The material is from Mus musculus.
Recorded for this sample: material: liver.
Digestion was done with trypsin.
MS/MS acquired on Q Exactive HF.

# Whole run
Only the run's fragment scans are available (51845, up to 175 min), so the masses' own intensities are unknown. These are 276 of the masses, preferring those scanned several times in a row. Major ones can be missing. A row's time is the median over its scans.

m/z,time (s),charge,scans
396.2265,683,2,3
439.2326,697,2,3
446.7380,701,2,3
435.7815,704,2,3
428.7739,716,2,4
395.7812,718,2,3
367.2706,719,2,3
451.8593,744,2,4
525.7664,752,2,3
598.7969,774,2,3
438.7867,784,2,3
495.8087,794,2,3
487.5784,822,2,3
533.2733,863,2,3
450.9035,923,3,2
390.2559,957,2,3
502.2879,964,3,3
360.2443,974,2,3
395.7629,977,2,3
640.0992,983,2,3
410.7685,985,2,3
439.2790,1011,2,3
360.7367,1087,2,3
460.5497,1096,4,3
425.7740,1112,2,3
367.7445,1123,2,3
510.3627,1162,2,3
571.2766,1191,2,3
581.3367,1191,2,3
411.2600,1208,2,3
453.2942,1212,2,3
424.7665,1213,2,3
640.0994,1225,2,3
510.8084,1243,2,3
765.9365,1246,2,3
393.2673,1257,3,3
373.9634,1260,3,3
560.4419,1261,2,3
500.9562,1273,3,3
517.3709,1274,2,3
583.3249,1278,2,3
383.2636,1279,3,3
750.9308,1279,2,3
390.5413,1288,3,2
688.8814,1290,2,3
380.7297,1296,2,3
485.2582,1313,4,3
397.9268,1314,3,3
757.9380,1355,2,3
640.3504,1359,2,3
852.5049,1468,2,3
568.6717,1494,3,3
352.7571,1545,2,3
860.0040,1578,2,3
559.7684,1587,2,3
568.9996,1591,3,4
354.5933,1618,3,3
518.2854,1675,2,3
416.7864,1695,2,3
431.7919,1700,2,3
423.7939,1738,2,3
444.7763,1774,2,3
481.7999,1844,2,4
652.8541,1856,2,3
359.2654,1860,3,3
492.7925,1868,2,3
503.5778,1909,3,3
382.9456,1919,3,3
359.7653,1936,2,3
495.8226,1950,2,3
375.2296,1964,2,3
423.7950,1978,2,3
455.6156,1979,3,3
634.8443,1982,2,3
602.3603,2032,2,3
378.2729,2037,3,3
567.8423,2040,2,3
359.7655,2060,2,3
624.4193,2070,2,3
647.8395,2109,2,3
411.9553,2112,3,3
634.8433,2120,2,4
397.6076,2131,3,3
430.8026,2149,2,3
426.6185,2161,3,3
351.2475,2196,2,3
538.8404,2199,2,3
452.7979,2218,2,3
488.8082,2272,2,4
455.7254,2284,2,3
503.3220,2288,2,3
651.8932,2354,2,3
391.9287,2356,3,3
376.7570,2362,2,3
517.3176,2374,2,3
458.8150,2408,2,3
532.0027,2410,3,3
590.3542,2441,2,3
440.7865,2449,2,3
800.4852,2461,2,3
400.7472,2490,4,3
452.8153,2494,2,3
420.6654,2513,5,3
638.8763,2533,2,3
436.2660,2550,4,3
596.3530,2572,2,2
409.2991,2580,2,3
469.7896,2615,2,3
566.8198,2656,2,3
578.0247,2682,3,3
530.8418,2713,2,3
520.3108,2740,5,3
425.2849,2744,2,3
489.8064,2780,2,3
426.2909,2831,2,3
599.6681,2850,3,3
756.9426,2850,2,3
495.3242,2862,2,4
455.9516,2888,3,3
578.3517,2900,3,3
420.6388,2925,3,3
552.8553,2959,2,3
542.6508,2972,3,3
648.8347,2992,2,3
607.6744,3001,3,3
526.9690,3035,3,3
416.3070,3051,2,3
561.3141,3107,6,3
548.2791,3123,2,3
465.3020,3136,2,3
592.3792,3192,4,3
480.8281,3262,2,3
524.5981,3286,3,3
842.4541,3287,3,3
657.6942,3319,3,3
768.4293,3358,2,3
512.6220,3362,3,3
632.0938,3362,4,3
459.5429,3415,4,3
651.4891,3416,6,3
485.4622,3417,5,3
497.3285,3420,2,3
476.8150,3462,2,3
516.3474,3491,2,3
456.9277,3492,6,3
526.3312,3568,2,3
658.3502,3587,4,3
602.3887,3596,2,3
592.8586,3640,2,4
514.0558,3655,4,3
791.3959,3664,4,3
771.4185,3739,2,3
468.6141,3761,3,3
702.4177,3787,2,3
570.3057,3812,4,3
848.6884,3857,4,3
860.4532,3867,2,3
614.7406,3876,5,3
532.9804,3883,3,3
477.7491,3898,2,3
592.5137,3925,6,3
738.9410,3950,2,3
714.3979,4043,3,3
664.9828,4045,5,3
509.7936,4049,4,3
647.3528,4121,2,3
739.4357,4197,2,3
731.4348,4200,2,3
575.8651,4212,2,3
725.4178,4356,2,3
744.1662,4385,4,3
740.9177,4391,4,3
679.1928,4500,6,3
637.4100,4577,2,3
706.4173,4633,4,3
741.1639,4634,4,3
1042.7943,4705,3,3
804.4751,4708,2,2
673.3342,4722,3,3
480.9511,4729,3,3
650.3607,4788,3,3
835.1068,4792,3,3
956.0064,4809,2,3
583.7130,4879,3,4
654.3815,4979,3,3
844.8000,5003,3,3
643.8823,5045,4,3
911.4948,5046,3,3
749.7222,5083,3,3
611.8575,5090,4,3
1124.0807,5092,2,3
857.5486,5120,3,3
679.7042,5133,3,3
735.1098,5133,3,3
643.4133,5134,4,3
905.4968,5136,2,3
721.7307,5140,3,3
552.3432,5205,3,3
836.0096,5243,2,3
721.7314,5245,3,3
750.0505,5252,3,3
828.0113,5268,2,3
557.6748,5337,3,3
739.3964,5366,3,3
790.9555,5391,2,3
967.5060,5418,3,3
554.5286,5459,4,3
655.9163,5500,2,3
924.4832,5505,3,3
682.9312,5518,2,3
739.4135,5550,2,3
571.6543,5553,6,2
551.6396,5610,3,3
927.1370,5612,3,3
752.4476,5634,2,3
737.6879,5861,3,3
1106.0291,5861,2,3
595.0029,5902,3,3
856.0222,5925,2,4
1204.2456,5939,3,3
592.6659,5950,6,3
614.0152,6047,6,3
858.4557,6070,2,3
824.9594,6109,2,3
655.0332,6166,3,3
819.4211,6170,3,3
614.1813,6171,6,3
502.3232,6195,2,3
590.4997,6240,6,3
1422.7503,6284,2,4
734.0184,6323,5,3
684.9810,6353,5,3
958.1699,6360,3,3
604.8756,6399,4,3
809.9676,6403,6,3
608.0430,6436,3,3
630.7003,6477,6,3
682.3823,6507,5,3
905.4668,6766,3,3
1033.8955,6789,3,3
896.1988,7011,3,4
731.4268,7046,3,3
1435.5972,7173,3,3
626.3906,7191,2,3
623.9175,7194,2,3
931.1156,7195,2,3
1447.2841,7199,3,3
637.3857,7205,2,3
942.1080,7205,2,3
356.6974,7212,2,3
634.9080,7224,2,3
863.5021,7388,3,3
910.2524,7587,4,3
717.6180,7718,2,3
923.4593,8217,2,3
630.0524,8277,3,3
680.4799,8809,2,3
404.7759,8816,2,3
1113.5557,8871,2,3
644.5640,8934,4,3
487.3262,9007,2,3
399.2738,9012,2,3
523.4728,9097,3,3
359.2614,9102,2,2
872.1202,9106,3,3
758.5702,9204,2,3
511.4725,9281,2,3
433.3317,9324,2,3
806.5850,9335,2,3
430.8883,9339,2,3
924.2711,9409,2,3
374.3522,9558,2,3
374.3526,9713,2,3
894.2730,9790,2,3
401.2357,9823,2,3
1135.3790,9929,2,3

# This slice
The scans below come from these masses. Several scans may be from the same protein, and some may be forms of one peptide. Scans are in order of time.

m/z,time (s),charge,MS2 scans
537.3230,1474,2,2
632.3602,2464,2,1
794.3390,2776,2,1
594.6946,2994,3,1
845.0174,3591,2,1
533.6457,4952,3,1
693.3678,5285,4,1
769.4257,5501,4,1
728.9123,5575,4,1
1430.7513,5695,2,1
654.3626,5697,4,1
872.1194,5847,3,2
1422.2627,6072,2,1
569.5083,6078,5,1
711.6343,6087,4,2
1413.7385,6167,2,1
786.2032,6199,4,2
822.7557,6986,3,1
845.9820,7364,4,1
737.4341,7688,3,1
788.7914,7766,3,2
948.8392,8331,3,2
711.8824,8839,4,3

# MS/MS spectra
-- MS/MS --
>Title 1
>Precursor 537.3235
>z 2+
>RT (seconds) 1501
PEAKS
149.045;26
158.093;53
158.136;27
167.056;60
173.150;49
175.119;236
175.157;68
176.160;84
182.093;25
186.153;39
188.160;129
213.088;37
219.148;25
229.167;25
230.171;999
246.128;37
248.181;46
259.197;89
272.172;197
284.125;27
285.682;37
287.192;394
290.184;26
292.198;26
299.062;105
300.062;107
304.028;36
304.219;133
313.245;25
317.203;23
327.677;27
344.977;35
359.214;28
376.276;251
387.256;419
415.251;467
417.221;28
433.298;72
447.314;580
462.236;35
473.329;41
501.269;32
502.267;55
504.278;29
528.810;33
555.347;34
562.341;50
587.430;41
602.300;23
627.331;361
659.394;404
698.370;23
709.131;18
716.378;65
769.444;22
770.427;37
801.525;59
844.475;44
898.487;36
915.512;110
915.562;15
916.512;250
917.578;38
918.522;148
Fragment ions:
int PD 213.088
intact tag 230.171
a1 259.197
int PDA 284.125
b1 287.192
y1 376.276
a3 387.256
b3 415.251
y2 447.314
p-NH3^2+ 528.810
y3 562.341
b5 627.331
y4 659.394
b6 698.370
y6-H2O 769.444
y6-NH3 770.427
Candidate: [TMT6plex]-GAGPDAK[TMT6plex]
Assignment confidence: high, 99%

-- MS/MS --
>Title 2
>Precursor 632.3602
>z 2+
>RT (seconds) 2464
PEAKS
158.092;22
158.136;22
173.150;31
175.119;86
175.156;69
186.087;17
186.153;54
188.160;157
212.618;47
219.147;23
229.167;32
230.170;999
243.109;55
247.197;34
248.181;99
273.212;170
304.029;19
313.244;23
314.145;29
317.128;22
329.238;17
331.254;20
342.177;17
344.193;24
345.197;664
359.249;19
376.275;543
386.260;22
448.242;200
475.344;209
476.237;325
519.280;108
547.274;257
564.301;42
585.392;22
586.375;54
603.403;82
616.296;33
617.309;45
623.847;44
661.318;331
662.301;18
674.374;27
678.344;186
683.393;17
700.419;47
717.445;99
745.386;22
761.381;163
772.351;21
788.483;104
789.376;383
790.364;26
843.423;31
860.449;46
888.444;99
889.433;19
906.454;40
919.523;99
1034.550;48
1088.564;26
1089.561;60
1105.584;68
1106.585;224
Fragment ions:
int AN-CO 158.092
int AN 186.087
intact tag 230.170
int NQ 243.109
int ANQ 314.145
int MAN 317.128
int NQV 342.177
b1 345.197
y1-NH3 359.249
y1 376.275
a2 448.242
y2 475.344
b2 476.237
a3 519.280
b3 547.274
y3-H2O 585.392
y3-NH3 586.375
y3 603.403
p-NH3^2+ 623.847
b4 661.318
y4-NH3 700.419
y4 717.445
a5 761.381
b5-NH3 772.351
y5 788.483
b5 789.376
a6 860.449
b6 888.444
y6 919.523
Candidate: [TMT6plex]-DMANQVK[TMT6plex]
Assignment confidence: high, 99%

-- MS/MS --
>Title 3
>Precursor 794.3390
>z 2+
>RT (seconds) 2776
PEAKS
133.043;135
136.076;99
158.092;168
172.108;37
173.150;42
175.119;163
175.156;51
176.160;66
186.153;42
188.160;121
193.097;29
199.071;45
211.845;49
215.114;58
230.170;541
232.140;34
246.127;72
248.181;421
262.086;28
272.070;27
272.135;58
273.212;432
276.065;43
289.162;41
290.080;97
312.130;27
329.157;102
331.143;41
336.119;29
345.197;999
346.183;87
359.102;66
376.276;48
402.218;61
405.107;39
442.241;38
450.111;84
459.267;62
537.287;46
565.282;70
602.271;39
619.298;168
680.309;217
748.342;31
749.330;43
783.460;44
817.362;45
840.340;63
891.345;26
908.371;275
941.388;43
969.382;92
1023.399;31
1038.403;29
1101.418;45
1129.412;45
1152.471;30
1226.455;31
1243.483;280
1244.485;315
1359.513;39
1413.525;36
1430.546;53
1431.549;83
Fragment ions:
Imm-C(cam) 133.043
Imm-Y 136.076
y1-NH3 158.092
y1 175.119
y2-NH3 215.114
intact tag 230.170
y2 232.140
int C[Carbamidomethyl]E-CO 262.086
int C[Carbamidomethyl]E-H2O 272.070
y3-NH3 272.135
int DC[Carbamidomethyl] 276.065
y3 289.162
int C[Carbamidomethyl]E 290.080
y4-NH3 329.157
int C[Carbamidomethyl]LG 331.143
int GYD 336.119
b1 345.197
y4 346.183
b2 402.218
int DC[Carbamidomethyl]E 405.107
y5-NH3 442.241
int C[Carbamidomethyl]EC[Carbamidomethyl] 450.111
y5 459.267
a3 537.287
b3 565.282
y6-NH3 602.271
y6 619.298
b4 680.309
y7 748.342
b5 840.340
y8-NH3 891.345
y8 908.371
a6 941.388
b6 969.382
y9 1023.399
a7 1101.418
b7 1129.412
y11-NH3 1226.455
y11 1243.483
y11 iso1 1244.485
Candidate: [TMT6plex]-N[Deamidated]GYDC[Carbamidomethyl]EC[Carbamidomethyl]LGGGR
Assignment confidence: high, 99%

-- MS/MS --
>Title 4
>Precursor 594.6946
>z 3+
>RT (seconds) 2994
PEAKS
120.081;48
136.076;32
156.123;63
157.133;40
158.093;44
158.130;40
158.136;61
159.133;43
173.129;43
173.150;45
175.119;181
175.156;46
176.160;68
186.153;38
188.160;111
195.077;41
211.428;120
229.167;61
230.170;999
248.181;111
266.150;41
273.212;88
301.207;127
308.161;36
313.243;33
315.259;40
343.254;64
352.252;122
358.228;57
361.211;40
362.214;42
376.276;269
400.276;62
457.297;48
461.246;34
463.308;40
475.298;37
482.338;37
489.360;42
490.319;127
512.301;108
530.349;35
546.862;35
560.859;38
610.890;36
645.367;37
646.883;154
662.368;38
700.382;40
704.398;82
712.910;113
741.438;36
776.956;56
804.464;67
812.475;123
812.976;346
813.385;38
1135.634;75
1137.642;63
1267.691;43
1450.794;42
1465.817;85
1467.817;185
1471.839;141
Fragment ions:
intact tag 230.170
a1 273.212
b1 301.207
y1 376.276
b2 400.276
y2 490.319
b6^2+ 560.859
b8^2+ 646.883
y4 662.368
y9^2+ 741.438
y5 813.385
Candidate: [TMT6plex]-AVVK[TMT6plex]LEGDNK[TMT6plex] with a sodium ion in place of a proton (+21.982 Da) (unlocalised)
Assignment confidence: fairly high, 90%

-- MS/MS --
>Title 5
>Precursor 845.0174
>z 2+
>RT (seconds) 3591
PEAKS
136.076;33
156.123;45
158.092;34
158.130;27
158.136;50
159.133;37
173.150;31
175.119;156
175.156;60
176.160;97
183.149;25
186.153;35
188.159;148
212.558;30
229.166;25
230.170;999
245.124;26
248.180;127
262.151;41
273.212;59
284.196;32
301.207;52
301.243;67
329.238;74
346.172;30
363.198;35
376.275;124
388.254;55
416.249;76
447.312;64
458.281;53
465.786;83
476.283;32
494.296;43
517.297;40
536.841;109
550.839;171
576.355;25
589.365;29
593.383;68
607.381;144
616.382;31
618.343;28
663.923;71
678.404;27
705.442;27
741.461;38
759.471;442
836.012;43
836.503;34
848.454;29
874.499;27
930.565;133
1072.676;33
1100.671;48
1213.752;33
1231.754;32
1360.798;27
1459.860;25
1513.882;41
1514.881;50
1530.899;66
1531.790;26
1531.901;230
Fragment ions:
y1-NH3 158.092
y1 175.119
intact tag 230.170
y2-NH3 245.124
y2 262.151
int GLI 284.196
a1 301.243
b1 329.238
y3-NH3 346.172
y3 363.198
b2 458.281
y4 476.283
b5^2+ 494.296
b6^2+ 550.839
y5 589.365
b7^2+ 607.381
y9^2+ 616.382
b8^2+ 663.923
b9-H2O^2+ 705.442
y7-H2O 741.461
y7 759.471
p-H2O^2+ 836.012
p-NH3^2+ 836.503
y8 874.499
b4 930.565
a6 1072.676
b6 1100.671
b7 1213.752
y9 1231.754
y10 1360.798
Candidate: [TMT6plex]-VEK[TMT6plex]DGLILTSR
Assignment confidence: high, 99%

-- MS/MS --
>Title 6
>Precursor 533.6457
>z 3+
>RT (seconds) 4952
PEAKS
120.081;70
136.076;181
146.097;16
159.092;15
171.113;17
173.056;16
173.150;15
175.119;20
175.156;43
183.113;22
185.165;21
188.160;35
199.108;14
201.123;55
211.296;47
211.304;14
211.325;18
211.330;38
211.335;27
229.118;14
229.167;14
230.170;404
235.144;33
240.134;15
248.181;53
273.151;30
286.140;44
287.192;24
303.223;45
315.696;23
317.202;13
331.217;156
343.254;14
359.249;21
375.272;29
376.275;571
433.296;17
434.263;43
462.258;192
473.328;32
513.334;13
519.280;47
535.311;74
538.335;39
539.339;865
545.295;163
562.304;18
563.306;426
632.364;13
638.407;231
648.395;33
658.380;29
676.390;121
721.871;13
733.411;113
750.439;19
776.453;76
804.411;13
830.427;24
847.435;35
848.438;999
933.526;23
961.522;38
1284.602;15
Fragment ions:
Imm-Y 136.076
int LG 171.113
int GD 173.056
int DI-CO 201.123
int DI 229.118
intact tag 230.170
int LGD 286.140
a1 303.223
b1 331.217
y1-NH3 359.249
y1 376.275
a2 434.263
b2 462.258
a3 535.311
y2 539.339
b3-H2O 545.295
b3 563.306
y3 638.407
a4 648.395
b4-H2O 658.380
b4 676.390
b5 733.411
b6-H2O 830.427
b6 848.438
a7 933.526
b7 961.522
Candidate: [TMT6plex]-TMTLGDIVYK[TMT6plex]
Assignment confidence: high, 99%

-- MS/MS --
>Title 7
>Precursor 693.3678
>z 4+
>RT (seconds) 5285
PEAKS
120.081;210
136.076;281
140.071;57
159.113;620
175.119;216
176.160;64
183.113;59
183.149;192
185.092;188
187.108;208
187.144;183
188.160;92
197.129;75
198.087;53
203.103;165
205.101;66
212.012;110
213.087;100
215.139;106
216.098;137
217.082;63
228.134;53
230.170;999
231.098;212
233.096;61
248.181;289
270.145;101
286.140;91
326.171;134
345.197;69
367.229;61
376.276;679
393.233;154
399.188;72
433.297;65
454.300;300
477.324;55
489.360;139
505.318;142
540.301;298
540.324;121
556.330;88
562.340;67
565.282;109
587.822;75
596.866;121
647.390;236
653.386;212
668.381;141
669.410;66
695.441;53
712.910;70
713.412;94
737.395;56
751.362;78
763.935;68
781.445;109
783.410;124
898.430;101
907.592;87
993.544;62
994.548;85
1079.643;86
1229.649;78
Fragment ions:
Imm-Y 136.076
a2 159.113
y1 175.119
b2 187.108
intact tag 230.170
b3-H2O 270.145
int LGD 286.140
b4-H2O 399.188
y5^2+ 454.300
y7^2+ 540.324
y8^2+ 596.866
y9^2+ 647.390
y3 695.441
y10^2+ 712.910
y10^2+ iso1 713.412
y5 907.592
y7 1079.643
Candidate: SVTELNGDTITNTMTLGDIVYK[TMT6plex]R
Assignment confidence: fairly high, 90%

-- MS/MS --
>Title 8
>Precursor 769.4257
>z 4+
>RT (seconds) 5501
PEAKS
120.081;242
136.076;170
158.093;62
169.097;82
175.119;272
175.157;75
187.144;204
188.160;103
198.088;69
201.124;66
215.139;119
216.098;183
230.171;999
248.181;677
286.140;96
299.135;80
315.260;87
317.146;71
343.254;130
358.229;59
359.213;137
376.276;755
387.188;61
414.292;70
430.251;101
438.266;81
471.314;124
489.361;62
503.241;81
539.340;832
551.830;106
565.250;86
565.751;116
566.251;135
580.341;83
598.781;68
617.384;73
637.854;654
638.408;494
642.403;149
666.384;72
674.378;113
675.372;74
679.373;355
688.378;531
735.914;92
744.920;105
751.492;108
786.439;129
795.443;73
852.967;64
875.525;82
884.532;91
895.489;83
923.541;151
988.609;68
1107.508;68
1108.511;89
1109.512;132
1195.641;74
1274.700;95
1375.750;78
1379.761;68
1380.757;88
Fragment ions: nothing assigned
Candidate: not identified

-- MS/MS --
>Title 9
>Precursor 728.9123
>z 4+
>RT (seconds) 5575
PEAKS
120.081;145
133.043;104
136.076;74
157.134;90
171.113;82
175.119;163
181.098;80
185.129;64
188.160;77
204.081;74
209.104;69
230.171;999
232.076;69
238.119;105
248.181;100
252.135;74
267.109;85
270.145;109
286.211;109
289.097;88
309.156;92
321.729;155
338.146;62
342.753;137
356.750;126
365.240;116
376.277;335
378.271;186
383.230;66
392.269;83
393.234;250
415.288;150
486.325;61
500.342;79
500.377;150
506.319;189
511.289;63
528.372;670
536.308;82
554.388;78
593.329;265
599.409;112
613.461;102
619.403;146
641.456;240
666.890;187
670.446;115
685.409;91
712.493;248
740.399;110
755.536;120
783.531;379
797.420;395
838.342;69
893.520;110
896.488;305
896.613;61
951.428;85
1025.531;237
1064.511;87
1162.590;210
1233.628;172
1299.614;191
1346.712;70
Fragment ions:
Imm-F 120.081
Imm-C(cam) 133.043
int IA-CO 157.134
int GL 171.113
int IA 185.129
int C[Carbamidomethyl]A-CO 204.081
int AH 209.104
intact tag 230.171
int C[Carbamidomethyl]A 232.076
int PTA-H2O 252.135
int HE 267.109
int PTA 270.145
int C[Carbamidomethyl]AG 289.097
int AHE 338.146
b5^2+ 356.750
y1 376.277
int PTAL 383.230
b6^2+ 392.269
b2 415.288
a3 500.377
b3 528.372
y2 536.308
y3 593.329
a4 613.461
b4 641.456
b5 712.493
y4 740.399
a6 755.536
b6 783.531
y5 797.420
y6 896.488
b7 896.613
y7 1025.531
y8 1162.590
y9 1233.628
y10 1346.712
Candidate: K[TMT6plex]GLIAAIC[Carbamidomethyl]AGPTALLAHEVGFGC[Carbamidomethyl]K[TMT6plex]
Assignment confidence: fairly high, 95%

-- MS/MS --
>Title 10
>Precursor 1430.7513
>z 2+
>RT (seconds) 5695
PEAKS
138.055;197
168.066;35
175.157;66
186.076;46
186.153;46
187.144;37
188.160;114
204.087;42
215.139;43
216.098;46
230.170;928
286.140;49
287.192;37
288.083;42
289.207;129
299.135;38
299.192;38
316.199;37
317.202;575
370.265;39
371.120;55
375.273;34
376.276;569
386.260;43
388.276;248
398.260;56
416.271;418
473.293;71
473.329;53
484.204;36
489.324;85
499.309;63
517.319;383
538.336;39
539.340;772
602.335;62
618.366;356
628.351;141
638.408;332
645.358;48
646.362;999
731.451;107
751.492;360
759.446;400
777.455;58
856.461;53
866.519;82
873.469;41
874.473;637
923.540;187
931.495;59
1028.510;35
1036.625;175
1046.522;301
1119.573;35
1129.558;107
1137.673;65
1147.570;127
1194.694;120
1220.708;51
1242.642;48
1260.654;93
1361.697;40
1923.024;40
Against scan 6, this peptide measures about 1261.57 Da heavier. Shared peaks include scan 6's y1, y2 and y3.
Fragment ions:
int TI-CO 187.144
int TI 215.139
int TN 216.098
intact tag 230.170
int LN[Deamidated]G 286.140
int N[Deamidated]GD 288.083
a1 289.207
b1 317.202
y1 376.276
a2 388.276
b2-H2O 398.260
b2 416.271
a3 489.324
b3-H2O 499.309
b3 517.319
y2 539.340
a4 618.366
b4-H2O 628.351
y3 638.408
b4 646.362
a5 731.451
y4 751.492
b5 759.446
b6-H2O 856.461
y5 866.519
b6 874.473
y6 923.540
b7 931.495
b8-H2O 1028.510
y7 1036.625
b8 1046.522
a9 1119.573
b9-H2O 1129.558
y8 1137.673
b9 1147.570
y9-CH4SO 1220.708
b10-H2O 1242.642
b10 1260.654
b11 1361.697
y16-CH4SO 1923.024
Candidate: [TMT6plex]-SVTELN[Deamidated]GDTITNTM[Oxidation]TLGDIVYK[TMT6plex]
Assignment confidence: high, 99%

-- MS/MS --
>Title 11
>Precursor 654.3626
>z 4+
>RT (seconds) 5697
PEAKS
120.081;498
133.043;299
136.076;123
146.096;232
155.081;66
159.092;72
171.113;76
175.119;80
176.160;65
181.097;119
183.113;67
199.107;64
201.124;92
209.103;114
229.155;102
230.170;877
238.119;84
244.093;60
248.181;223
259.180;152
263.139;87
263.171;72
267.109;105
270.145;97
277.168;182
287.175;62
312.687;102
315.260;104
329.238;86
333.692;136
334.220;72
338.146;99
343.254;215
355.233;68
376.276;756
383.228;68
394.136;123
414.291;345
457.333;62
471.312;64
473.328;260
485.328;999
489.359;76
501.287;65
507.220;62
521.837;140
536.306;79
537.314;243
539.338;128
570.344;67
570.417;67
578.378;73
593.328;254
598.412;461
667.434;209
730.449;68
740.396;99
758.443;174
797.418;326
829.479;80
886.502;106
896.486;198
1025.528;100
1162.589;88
Relative to scan 9, this peptide measures about 298.20 Da lighter. Shared peaks include that scan's y1, y2, y3, y4, y5, y6, y7 and y8. Shifted by that mass: that scan's b4 to 343.254 (b1 here), b5 to 414.291 (b2 here), b6 to 485.328 (b3 here), b7 to 598.412 (b4 here).
Fragment ions:
Imm-F 120.081
Imm-C(cam) 133.043
int GP 155.081
int PT-CO 171.113
int PT-H2O 181.097
int PT 199.107
int AH 209.103
intact tag 230.170
int HE 267.109
int PTA 270.145
a1 315.260
int AHE 338.146
b1 343.254
y1 376.276
int PTAL 383.228
b2 414.291
a3 457.333
b3 485.328
y2 536.306
a4 570.417
y3 593.328
b4 598.412
a5 730.449
y4 740.396
b5 758.443
y5 797.418
b6 829.479
b7 886.502
y6 896.486
y7 1025.528
y8 1162.589
Candidate: [TMT6plex]-IAAIC[Carbamidomethyl]AGPTALLAHEVGFGC[Carbamidomethyl]K[TMT6plex]
Assignment confidence: high, 99%

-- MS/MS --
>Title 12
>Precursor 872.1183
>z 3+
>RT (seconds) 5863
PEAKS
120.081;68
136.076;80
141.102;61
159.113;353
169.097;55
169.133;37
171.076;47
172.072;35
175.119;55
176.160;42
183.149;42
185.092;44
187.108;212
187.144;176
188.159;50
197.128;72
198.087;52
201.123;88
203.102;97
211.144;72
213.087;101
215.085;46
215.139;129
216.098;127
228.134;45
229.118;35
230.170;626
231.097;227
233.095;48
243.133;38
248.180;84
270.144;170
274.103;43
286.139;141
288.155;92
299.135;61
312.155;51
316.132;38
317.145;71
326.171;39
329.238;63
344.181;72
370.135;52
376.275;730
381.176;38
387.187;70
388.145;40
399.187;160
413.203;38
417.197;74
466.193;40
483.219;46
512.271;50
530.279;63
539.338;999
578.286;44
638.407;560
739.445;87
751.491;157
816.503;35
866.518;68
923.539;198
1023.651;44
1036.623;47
Against scan 7, the neutral mass is about 156.11 Da lighter. Shared peaks include that scan's b2. Moved by the same mass: that scan's y3 to 539.338 (y2 here), y5 to 751.491 (y4 here), y7 to 923.539 (y6 here).
Fragment ions:
Imm-Y 136.076
a2 159.113
b2-H2O 169.097
int NG 172.072
b2 187.108
int TI-CO 187.144
int TI-H2O 197.128
int TN-H2O 198.087
int VT 201.123
int TE-CO 203.102
int TE-H2O 213.087
int TM-H2O 215.085
int TI 215.139
int TN 216.098
int LN 228.134
int DI 229.118
intact tag 230.170
int TE 231.097
int TM 233.095
int EL 243.133
b3-H2O 270.144
int GDT 274.103
int LGD 286.139
b3 288.155
int TNT-H2O 299.135
int TNT 317.145
int TEL-H2O 326.171
int TEL 344.181
y1 376.275
int GDTI 387.187
int NGDT 388.145
b4-H2O 399.187
b4 417.197
b5-H2O 512.271
b5 530.279
y2 539.338
y3 638.407
y4 751.491
y5 866.518
y6 923.539
y7 1036.623
Candidate: SVTELNGDTITNTMTLGDIVYK[TMT6plex]
Assignment confidence: high, 99%

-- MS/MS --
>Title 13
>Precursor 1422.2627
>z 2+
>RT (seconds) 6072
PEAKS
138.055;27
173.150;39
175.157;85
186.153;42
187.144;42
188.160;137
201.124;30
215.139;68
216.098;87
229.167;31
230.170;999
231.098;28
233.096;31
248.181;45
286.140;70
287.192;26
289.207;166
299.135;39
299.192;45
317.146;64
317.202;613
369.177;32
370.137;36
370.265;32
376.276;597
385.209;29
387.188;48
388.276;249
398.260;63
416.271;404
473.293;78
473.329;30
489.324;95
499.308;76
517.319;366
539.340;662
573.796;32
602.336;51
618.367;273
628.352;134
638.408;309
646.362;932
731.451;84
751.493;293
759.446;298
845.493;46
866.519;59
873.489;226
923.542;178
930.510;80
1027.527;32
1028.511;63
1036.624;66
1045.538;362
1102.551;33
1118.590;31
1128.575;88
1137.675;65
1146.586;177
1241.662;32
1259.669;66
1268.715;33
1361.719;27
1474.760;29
Compared with scan 12, this peptide measures about 229.18 Da heavier. Recurring here: scan 12's y1, y2, y3, y4, y5, y6 and y7. Moved by the same mass: that scan's b4 to 646.362, b5 to 759.446.
Fragment ions:
int TI-CO 187.144
int VT 201.124
int TI 215.139
int TN 216.098
intact tag 230.170
int TE 231.098
int TM 233.096
int LGD 286.140
a1 289.207
int TNT-H2O 299.135
int TNT 317.146
b1 317.202
y1 376.276
int GDIV 385.209
int GDTI 387.188
a2 388.276
b2-H2O 398.260
b2 416.271
a3 489.324
b3-H2O 499.308
b3 517.319
y2 539.340
a4 618.367
b4-H2O 628.352
y3 638.408
b4 646.362
a5 731.451
y4 751.493
b5 759.446
a6 845.493
y5 866.519
b6 873.489
y6 923.542
b7 930.510
b8-H2O 1027.527
b8-NH3 1028.511
y7 1036.624
b8 1045.538
a9 1118.590
b9-H2O 1128.575
y8 1137.675
b9 1146.586
b10-H2O 1241.662
b10 1259.669
y9 1268.715
b12 1474.760
Candidate: [TMT6plex]-SVTELNGDTITNTMTLGDIVYK[TMT6plex]
Assignment confidence: high, 99%

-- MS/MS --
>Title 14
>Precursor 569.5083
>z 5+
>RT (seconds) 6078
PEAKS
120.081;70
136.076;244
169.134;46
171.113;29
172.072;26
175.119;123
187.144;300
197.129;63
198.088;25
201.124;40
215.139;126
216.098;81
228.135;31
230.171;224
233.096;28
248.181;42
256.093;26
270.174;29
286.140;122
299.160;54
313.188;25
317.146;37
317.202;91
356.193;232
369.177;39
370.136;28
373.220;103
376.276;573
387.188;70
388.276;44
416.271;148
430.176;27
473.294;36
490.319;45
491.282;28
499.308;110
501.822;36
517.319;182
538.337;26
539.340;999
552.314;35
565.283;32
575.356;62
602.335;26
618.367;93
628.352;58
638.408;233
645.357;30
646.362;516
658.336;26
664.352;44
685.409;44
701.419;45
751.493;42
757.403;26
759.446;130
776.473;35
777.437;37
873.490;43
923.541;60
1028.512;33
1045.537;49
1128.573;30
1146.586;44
Same neutral mass as scan 13, at another charge and at about the same time. Recurring here: scan 13's b6, b8, b9, y1, y2, y3, y4 and y6.
Fragment ions:
Imm-Y 136.076
int LG 171.113
int NG 172.072
int TI-CO 187.144
int TI-H2O 197.129
int TN-H2O 198.088
int VT 201.124
int TI 215.139
int TN 216.098
int LN 228.135
intact tag 230.171
int TM 233.096
y2^2+ 270.174
int LGD 286.140
int TNT 317.146
b1 317.202
y1 376.276
int GDTI 387.188
a2 388.276
b2 416.271
b3-H2O 499.308
b3 517.319
y2 539.340
a4 618.367
b4-H2O 628.352
y3 638.408
b4 646.362
y4 751.493
b5 759.446
b6 873.490
y6 923.541
b8-NH3 1028.512
b8 1045.537
b9-H2O 1128.573
b9 1146.586
Candidate: [TMT6plex]-SVTELNGDTITNTMTLGDIVYK[TMT6plex]
Assignment confidence: high, 99%

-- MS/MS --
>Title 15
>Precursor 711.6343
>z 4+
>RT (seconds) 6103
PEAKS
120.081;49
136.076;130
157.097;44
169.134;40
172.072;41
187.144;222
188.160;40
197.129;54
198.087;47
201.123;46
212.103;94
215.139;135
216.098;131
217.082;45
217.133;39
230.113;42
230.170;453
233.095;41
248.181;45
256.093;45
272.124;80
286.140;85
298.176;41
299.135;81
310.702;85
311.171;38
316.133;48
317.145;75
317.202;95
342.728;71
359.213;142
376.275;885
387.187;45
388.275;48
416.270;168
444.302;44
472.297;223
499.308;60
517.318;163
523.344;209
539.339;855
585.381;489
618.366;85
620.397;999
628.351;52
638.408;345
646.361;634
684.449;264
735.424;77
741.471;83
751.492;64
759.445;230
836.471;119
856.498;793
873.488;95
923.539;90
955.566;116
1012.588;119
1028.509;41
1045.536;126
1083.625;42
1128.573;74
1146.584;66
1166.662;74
The same neutral mass as scan 13, in a different charge state. Shared peaks include scan 13's b6, b8, b9, y1, y2, y3, y4 and y6.
Fragment ions:
Imm-Y 136.076
int NG 172.072
int TI-CO 187.144
int TI-H2O 197.129
int TN-H2O 198.087
int VT 201.123
int TI 215.139
int TN 216.098
int DT 217.082
intact tag 230.170
int TM 233.095
int LGD 286.140
int TNT-H2O 299.135
int TNT 317.145
b1 317.202
y1 376.275
int GDTI 387.187
a2 388.275
b2 416.270
b3-H2O 499.308
b3 517.318
y2 539.339
a4 618.366
y3-H2O 620.397
b4-H2O 628.351
y3 638.408
b4 646.361
y4 751.492
b5 759.445
b6 873.488
y6 923.539
b8-NH3 1028.509
b8 1045.536
b9-H2O 1128.573
b9 1146.584
Candidate: [TMT6plex]-SVTELNGDTITNTMTLGDIVYK[TMT6plex]
Assignment confidence: high, 99%

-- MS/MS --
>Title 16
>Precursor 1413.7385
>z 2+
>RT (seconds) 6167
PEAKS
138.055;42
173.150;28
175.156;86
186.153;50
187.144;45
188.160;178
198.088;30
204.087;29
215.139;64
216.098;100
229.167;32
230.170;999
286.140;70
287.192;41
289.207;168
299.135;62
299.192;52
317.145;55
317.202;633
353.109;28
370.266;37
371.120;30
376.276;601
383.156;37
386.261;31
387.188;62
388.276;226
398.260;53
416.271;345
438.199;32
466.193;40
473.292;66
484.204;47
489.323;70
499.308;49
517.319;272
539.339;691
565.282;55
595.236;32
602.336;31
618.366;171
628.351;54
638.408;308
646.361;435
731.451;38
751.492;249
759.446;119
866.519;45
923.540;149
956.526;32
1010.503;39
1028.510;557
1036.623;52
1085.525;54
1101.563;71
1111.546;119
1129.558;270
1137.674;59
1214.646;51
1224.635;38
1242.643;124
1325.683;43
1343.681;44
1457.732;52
Compared with scan 14, the neutral mass is about 17.04 Da lighter. The peaks in common include scan 14's b3, b4, b5, y1, y2, y3, y4 and y6. Shifted by that mass: scan 14's b8 to 1028.510, b9 to 1129.558.
Fragment ions:
int TI-CO 187.144
int TN-H2O 198.088
int TI 215.139
int TN 216.098
intact tag 230.170
int LGD 286.140
a1 289.207
int TNT-H2O 299.135
int TNT 317.145
b1 317.202
int N[Ammonia-loss]GDT 371.120
y1 376.276
int LN[Ammonia-loss]GD 383.156
int GDTI 387.188
a2 388.276
b2-H2O 398.260
b2 416.271
a3 489.323
b3-H2O 499.308
b3 517.319
y2 539.339
a4 618.366
b4-H2O 628.351
y3 638.408
b4 646.361
a5 731.451
y4 751.492
b5 759.446
y5 866.519
y6 923.540
b8-H2O 1010.503
b8 1028.510
y7 1036.623
a9 1101.563
b9-H2O 1111.546
b9 1129.558
y8 1137.674
a10 1214.646
b10-H2O 1224.635
b10 1242.643
b11-H2O 1325.683
b11 1343.681
b12 1457.732
Candidate: [TMT6plex]-SVTELN[Ammonia-loss]GDTITNTMTLGDIVYK[TMT6plex]
Assignment confidence: medium, 70%

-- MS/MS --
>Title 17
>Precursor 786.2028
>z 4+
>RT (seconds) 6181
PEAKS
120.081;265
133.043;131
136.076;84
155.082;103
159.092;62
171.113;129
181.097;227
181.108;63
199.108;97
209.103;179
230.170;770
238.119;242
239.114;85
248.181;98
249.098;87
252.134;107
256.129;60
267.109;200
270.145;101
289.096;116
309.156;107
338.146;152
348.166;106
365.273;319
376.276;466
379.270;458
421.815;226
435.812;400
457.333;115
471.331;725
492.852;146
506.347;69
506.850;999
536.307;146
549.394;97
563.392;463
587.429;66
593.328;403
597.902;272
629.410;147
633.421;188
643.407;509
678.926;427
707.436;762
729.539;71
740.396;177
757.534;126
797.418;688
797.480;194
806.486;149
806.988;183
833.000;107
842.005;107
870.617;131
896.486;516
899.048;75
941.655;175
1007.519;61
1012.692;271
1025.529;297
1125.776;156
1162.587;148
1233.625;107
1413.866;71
Against scan 9, this peptide measures about 229.16 Da heavier. Shared peaks include that scan's y2, y3, y4, y5, y6, y7, y8 and y9. Moved by the same mass, divided by the ion's charge: that scan's b3 to 757.534, b4 to 870.617, b5 to 941.655, b5^2+ to 471.331, b6 to 1012.692.
Fragment ions:
Imm-F 120.081
Imm-C(cam) 133.043
int GP 155.082
int GL 171.113
int PT-H2O 181.097
int AH-CO 181.108
int PT 199.108
int AH 209.103
intact tag 230.170
int GPT-H2O 238.119
int HE-CO 239.114
int HE-H2O 249.098
int PTA-H2O 252.134
int GPT 256.129
int HE 267.109
int PTA 270.145
int C[Carbamidomethyl]AG 289.096
int AHE 338.146
y1 376.276
b3^2+ 379.270
b4^2+ 435.812
b5^2+ 471.331
b6^2+ 506.850
y2 536.307
b7^2+ 563.392
b1 587.429
y3 593.328
b8^2+ 643.407
b9^2+ 678.926
b10^2+ 707.436
a3 729.539
y4 740.396
b3 757.534
y5 797.418
b12-H2O^2+ 797.480
b12^2+ 806.486
b12^2+ iso1 806.988
b13-H2O^2+ 833.000
b13^2+ 842.005
b4 870.617
y6 896.486
b5 941.655
y7-H2O 1007.519
b6 1012.692
y7 1025.529
b7 1125.776
y8 1162.587
y9 1233.625
b10 1413.866
Candidate: [TMT6plex]-K[TMT6plex]GLIAAIC[Carbamidomethyl]AGPTALLAHEVGFGC[Carbamidomethyl]K[TMT6plex]
Assignment confidence: high, 99%

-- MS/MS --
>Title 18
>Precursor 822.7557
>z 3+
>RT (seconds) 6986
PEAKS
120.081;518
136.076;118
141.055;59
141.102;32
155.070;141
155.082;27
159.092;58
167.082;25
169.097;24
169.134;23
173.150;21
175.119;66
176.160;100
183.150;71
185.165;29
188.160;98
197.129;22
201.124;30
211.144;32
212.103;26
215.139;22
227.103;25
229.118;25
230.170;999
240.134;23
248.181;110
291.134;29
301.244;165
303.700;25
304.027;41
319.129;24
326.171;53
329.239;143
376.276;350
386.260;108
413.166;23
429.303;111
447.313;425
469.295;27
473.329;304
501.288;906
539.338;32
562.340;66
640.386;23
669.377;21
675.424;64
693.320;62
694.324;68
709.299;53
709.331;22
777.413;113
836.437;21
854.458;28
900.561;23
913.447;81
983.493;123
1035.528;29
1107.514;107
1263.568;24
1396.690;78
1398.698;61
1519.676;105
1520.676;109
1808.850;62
Fragment ions: nothing assigned
Candidate: no confident match

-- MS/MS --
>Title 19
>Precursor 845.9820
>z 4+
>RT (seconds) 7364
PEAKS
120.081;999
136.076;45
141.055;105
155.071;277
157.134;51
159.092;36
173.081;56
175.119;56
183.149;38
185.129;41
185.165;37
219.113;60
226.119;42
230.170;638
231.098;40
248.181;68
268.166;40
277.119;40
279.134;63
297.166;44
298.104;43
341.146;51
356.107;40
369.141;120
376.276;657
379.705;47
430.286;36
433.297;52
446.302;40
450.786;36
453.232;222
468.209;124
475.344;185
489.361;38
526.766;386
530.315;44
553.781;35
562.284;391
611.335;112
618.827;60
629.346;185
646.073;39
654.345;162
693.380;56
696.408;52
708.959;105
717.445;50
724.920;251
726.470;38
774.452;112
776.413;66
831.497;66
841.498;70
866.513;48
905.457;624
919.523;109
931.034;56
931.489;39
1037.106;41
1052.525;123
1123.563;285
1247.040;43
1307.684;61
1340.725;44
Fragment ions:
Imm-F 120.081
int AL-CO 157.134
int AL 185.129
int FA 219.113
intact tag 230.170
int FE 277.119
y1 376.276
y2 475.344
int GK[TMT6plex]D 530.315
b5-H2O 611.335
b5 629.346
y8^2+ 696.408
y4 717.445
y9^2+ 724.920
y10^2+ 774.452
b6 776.413
y12^2+ 866.513
b7 905.457
y6 919.523
y13^2+ 931.034
y15^2+ 1037.106
b8 1052.525
b9 1123.563
b11 1307.684
Candidate: [TMT6plex]-GPGTSFEFALAIVEALVGK[TMT6plex]DMANQVK[TMT6plex] picked at isotope +1
Assignment confidence: high, 99%

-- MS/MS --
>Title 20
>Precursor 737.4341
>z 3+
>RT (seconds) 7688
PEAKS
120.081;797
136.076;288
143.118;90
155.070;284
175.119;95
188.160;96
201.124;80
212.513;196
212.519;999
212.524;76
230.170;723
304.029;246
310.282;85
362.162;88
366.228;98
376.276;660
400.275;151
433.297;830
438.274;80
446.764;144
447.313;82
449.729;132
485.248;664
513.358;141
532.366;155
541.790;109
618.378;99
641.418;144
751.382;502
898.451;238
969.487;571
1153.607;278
Fragment ions:
Imm-F 120.081
intact tag 230.170
y1 376.276
y2 433.297
y3 532.366
b5 751.382
b6 898.451
b7 969.487
b9 1153.607
Candidate: [TMT6plex]-GTSFEFALAIVEALVGK[TMT6plex]
Assignment confidence: fairly high, 90%

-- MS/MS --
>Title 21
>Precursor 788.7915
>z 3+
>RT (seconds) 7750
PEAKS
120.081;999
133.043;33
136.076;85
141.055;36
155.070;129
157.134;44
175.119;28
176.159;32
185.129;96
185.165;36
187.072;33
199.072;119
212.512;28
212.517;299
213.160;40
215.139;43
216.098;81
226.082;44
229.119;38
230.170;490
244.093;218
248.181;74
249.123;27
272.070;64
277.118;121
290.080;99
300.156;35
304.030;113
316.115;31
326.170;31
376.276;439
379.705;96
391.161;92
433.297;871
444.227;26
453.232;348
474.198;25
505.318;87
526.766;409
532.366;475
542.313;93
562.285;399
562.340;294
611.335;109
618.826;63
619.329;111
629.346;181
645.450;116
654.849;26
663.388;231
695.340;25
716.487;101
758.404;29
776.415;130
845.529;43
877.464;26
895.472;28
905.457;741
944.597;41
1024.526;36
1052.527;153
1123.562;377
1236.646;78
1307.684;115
Relative to scan 20, the neutral mass is about 154.07 Da heavier. The peaks in common include scan 20's y1, y2 and y3. Moved by the same mass: scan 20's b5 to 905.457 (b7 here), b6 to 1052.527 (b8 here), b7 to 1123.562 (b9 here), b9 to 1307.684 (b11 here).
Fragment ions:
Imm-F 120.081
int AL-CO 157.134
int AL 185.129
int IV-CO 185.165
int IV 213.160
int VE 229.119
intact tag 230.170
int FE-CO 249.123
int FE 277.118
int VEA 300.156
y1 376.276
y2 433.297
y3 532.366
b4 542.313
b5-H2O 611.335
b5 629.346
y4 645.450
y5 716.487
b6-H2O 758.404
b6 776.415
y6 845.529
a7 877.464
b7 905.457
y7 944.597
a8 1024.526
b8 1052.527
b9 1123.562
b10 1236.646
b11 1307.684
Candidate: [TMT6plex]-GPGTSFEFALAIVEALVGK[TMT6plex]
Assignment confidence: high, 99%

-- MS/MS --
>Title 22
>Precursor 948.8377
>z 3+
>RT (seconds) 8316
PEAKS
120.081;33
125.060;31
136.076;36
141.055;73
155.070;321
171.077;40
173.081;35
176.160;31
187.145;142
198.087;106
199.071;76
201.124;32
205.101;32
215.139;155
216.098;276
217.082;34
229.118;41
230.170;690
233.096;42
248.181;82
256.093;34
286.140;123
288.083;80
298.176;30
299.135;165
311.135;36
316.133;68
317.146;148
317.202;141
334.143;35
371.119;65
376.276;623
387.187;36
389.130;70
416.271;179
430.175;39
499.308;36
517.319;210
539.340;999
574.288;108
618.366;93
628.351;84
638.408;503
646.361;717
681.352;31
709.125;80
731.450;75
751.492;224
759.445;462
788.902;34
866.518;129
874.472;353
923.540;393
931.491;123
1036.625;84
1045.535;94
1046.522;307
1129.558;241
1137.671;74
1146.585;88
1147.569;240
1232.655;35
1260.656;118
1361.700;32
Compared with scan 13, the neutral mass is about 0.98 Da heavier. Shared peaks include that scan's y1, y2, y3, y4, y5, y6, y7 and y8. Shifted by that mass: scan 13's b6 to 874.472, b7 to 931.491, b8 to 1046.522, b9 to 1147.569, b10 to 1260.656.
Fragment ions:
Imm-Y 136.076
int TI-CO 187.145
int TN-H2O 198.087
int DT-H2O 199.071
int VT 201.124
int TM-CO 205.101
int TI 215.139
int TN 216.098
int DT 217.082
int LN[Deamidated] 229.118
intact tag 230.170
int TM 233.096
int LN[Deamidated]G 286.140
int N[Deamidated]GD 288.083
int TNT-H2O 299.135
int TMT-H2O 316.133
int TNT 317.146
b1 317.202
int TMT 334.143
y1 376.276
int GDTI 387.187
int N[Deamidated]GDT 389.130
b2 416.271
b3-H2O 499.308
b3 517.319
y2 539.340
a4 618.366
b4-H2O 628.351
y3 638.408
b4 646.361
a5 731.450
y4 751.492
b5 759.445
y5 866.518
b6 874.472
y6 923.540
b7 931.491
y7 1036.625
b8 1046.522
b9-H2O 1129.558
y8 1137.671
b9 1147.569
a10 1232.655
b10 1260.656
b11 1361.700
Candidate: [TMT6plex]-SVTELN[Deamidated]GDTITNTMTLGDIVYK[TMT6plex]
Assignment confidence: high, 99%

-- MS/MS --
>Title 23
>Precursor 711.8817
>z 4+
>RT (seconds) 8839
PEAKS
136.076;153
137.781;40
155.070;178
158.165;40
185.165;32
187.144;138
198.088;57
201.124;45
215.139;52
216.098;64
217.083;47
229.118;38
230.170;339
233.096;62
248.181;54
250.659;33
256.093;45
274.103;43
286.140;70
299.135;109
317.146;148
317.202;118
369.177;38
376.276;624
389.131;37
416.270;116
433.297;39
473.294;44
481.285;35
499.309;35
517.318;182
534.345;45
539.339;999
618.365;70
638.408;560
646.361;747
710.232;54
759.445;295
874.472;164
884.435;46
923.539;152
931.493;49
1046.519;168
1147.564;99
The same neutral mass as scan 22, in a different charge state, but 9 min later. Shared peaks include scan 22's b6, b7, b8, b9, y1, y2, y3 and y6.
Fragment ions:
Imm-Y 136.076
int TI-CO 187.144
int TN-H2O 198.088
int VT 201.124
int TI 215.139
int TN 216.098
int DT 217.083
int LN[Deamidated] 229.118
intact tag 230.170
int TM 233.096
int GDT-H2O 256.093
int GDT 274.103
int LN[Deamidated]G 286.140
int TNT-H2O 299.135
int TNT 317.146
b1 317.202
y1 376.276
int N[Deamidated]GDT 389.131
b2 416.270
b3-H2O 499.309
b3 517.318
y2 539.339
a4 618.365
y3 638.408
b4 646.361
b5 759.445
b6 874.472
y6 923.539
b7 931.493
b8 1046.519
b9 1147.564
Candidate: [TMT6plex]-SVTELN[Deamidated]GDTITNTMTLGDIVYK[TMT6plex]
Assignment confidence: high, 99%

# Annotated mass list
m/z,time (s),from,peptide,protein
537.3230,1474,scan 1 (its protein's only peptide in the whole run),[TMT6plex]-GAGPDAK[TMT6plex],Per3 (rests on one peptide)
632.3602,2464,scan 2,[TMT6plex]-DMANQVK[TMT6plex],Park7
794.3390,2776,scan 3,[TMT6plex]-N[Deamidated]GYDC[Carbamidomethyl]EC[Carbamidomethyl]LGGGR,Phpt1
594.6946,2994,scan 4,[TMT6plex]-AVVK[TMT6plex]LEGDNK[TMT6plex] + a sodium ion in place of a proton (+21.982 Da) (site open),Fabp1
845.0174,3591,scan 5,[TMT6plex]-VEK[TMT6plex]DGLILTSR,Park7
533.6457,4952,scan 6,[TMT6plex]-TMTLGDIVYK[TMT6plex],Fabp1
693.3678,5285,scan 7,SVTELNGDTITNTMTLGDIVYK[TMT6plex]R,Fabp1
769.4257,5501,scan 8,unlabelled,-
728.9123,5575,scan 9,K[TMT6plex]GLIAAIC[Carbamidomethyl]AGPTALLAHEVGFGC[Carbamidomethyl]K[TMT6plex],Park7
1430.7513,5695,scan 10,[TMT6plex]-SVTELN[Deamidated]GDTITNTM[Oxidation]TLGDIVYK[TMT6plex],Fabp1
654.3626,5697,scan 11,[TMT6plex]-IAAIC[Carbamidomethyl]AGPTALLAHEVGFGC[Carbamidomethyl]K[TMT6plex],Park7
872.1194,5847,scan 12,SVTELNGDTITNTMTLGDIVYK[TMT6plex],Fabp1
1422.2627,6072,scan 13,[TMT6plex]-SVTELNGDTITNTMTLGDIVYK[TMT6plex],Fabp1
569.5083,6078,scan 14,[TMT6plex]-SVTELNGDTITNTMTLGDIVYK[TMT6plex],Fabp1
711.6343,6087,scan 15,[TMT6plex]-SVTELNGDTITNTMTLGDIVYK[TMT6plex],Fabp1
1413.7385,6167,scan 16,[TMT6plex]-SVTELN[Ammonia-loss]GDTITNTMTLGDIVYK[TMT6plex] (uncertain),"Fabp1, if the peptide is right"
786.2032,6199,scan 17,[TMT6plex]-K[TMT6plex]GLIAAIC[Carbamidomethyl]AGPTALLAHEVGFGC[Carbamidomethyl]K[TMT6plex],Park7
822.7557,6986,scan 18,unlabelled,-
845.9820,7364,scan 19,[TMT6plex]-GPGTSFEFALAIVEALVGK[TMT6plex]DMANQVK[TMT6plex] picked at isotope +1,Park7
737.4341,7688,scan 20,[TMT6plex]-GTSFEFALAIVEALVGK[TMT6plex],Park7
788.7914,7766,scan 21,[TMT6plex]-GPGTSFEFALAIVEALVGK[TMT6plex],Park7
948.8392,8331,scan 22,[TMT6plex]-SVTELN[Deamidated]GDTITNTMTLGDIVYK[TMT6plex],Fabp1
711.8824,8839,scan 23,[TMT6plex]-SVTELN[Deamidated]GDTITNTMTLGDIVYK[TMT6plex],Fabp1

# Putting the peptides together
- Scans 2, 5, 9, 11, 17, 19, 20 and 21: 7 peptides of Parkinson disease protein 7 homolog (Park7, Q99LX0). These scans cover residues 99-122 and 146-182 of its 189 residues.
- Scans 4, 6, 7, 10, 12, 13, 14, 15, 22 and 23: 4 peptides of Fatty acid-binding protein, liver (Fabp1, P12710). These scans cover residues 81-90 and 100-122 of its 127 residues. Scan 16 may belong here too.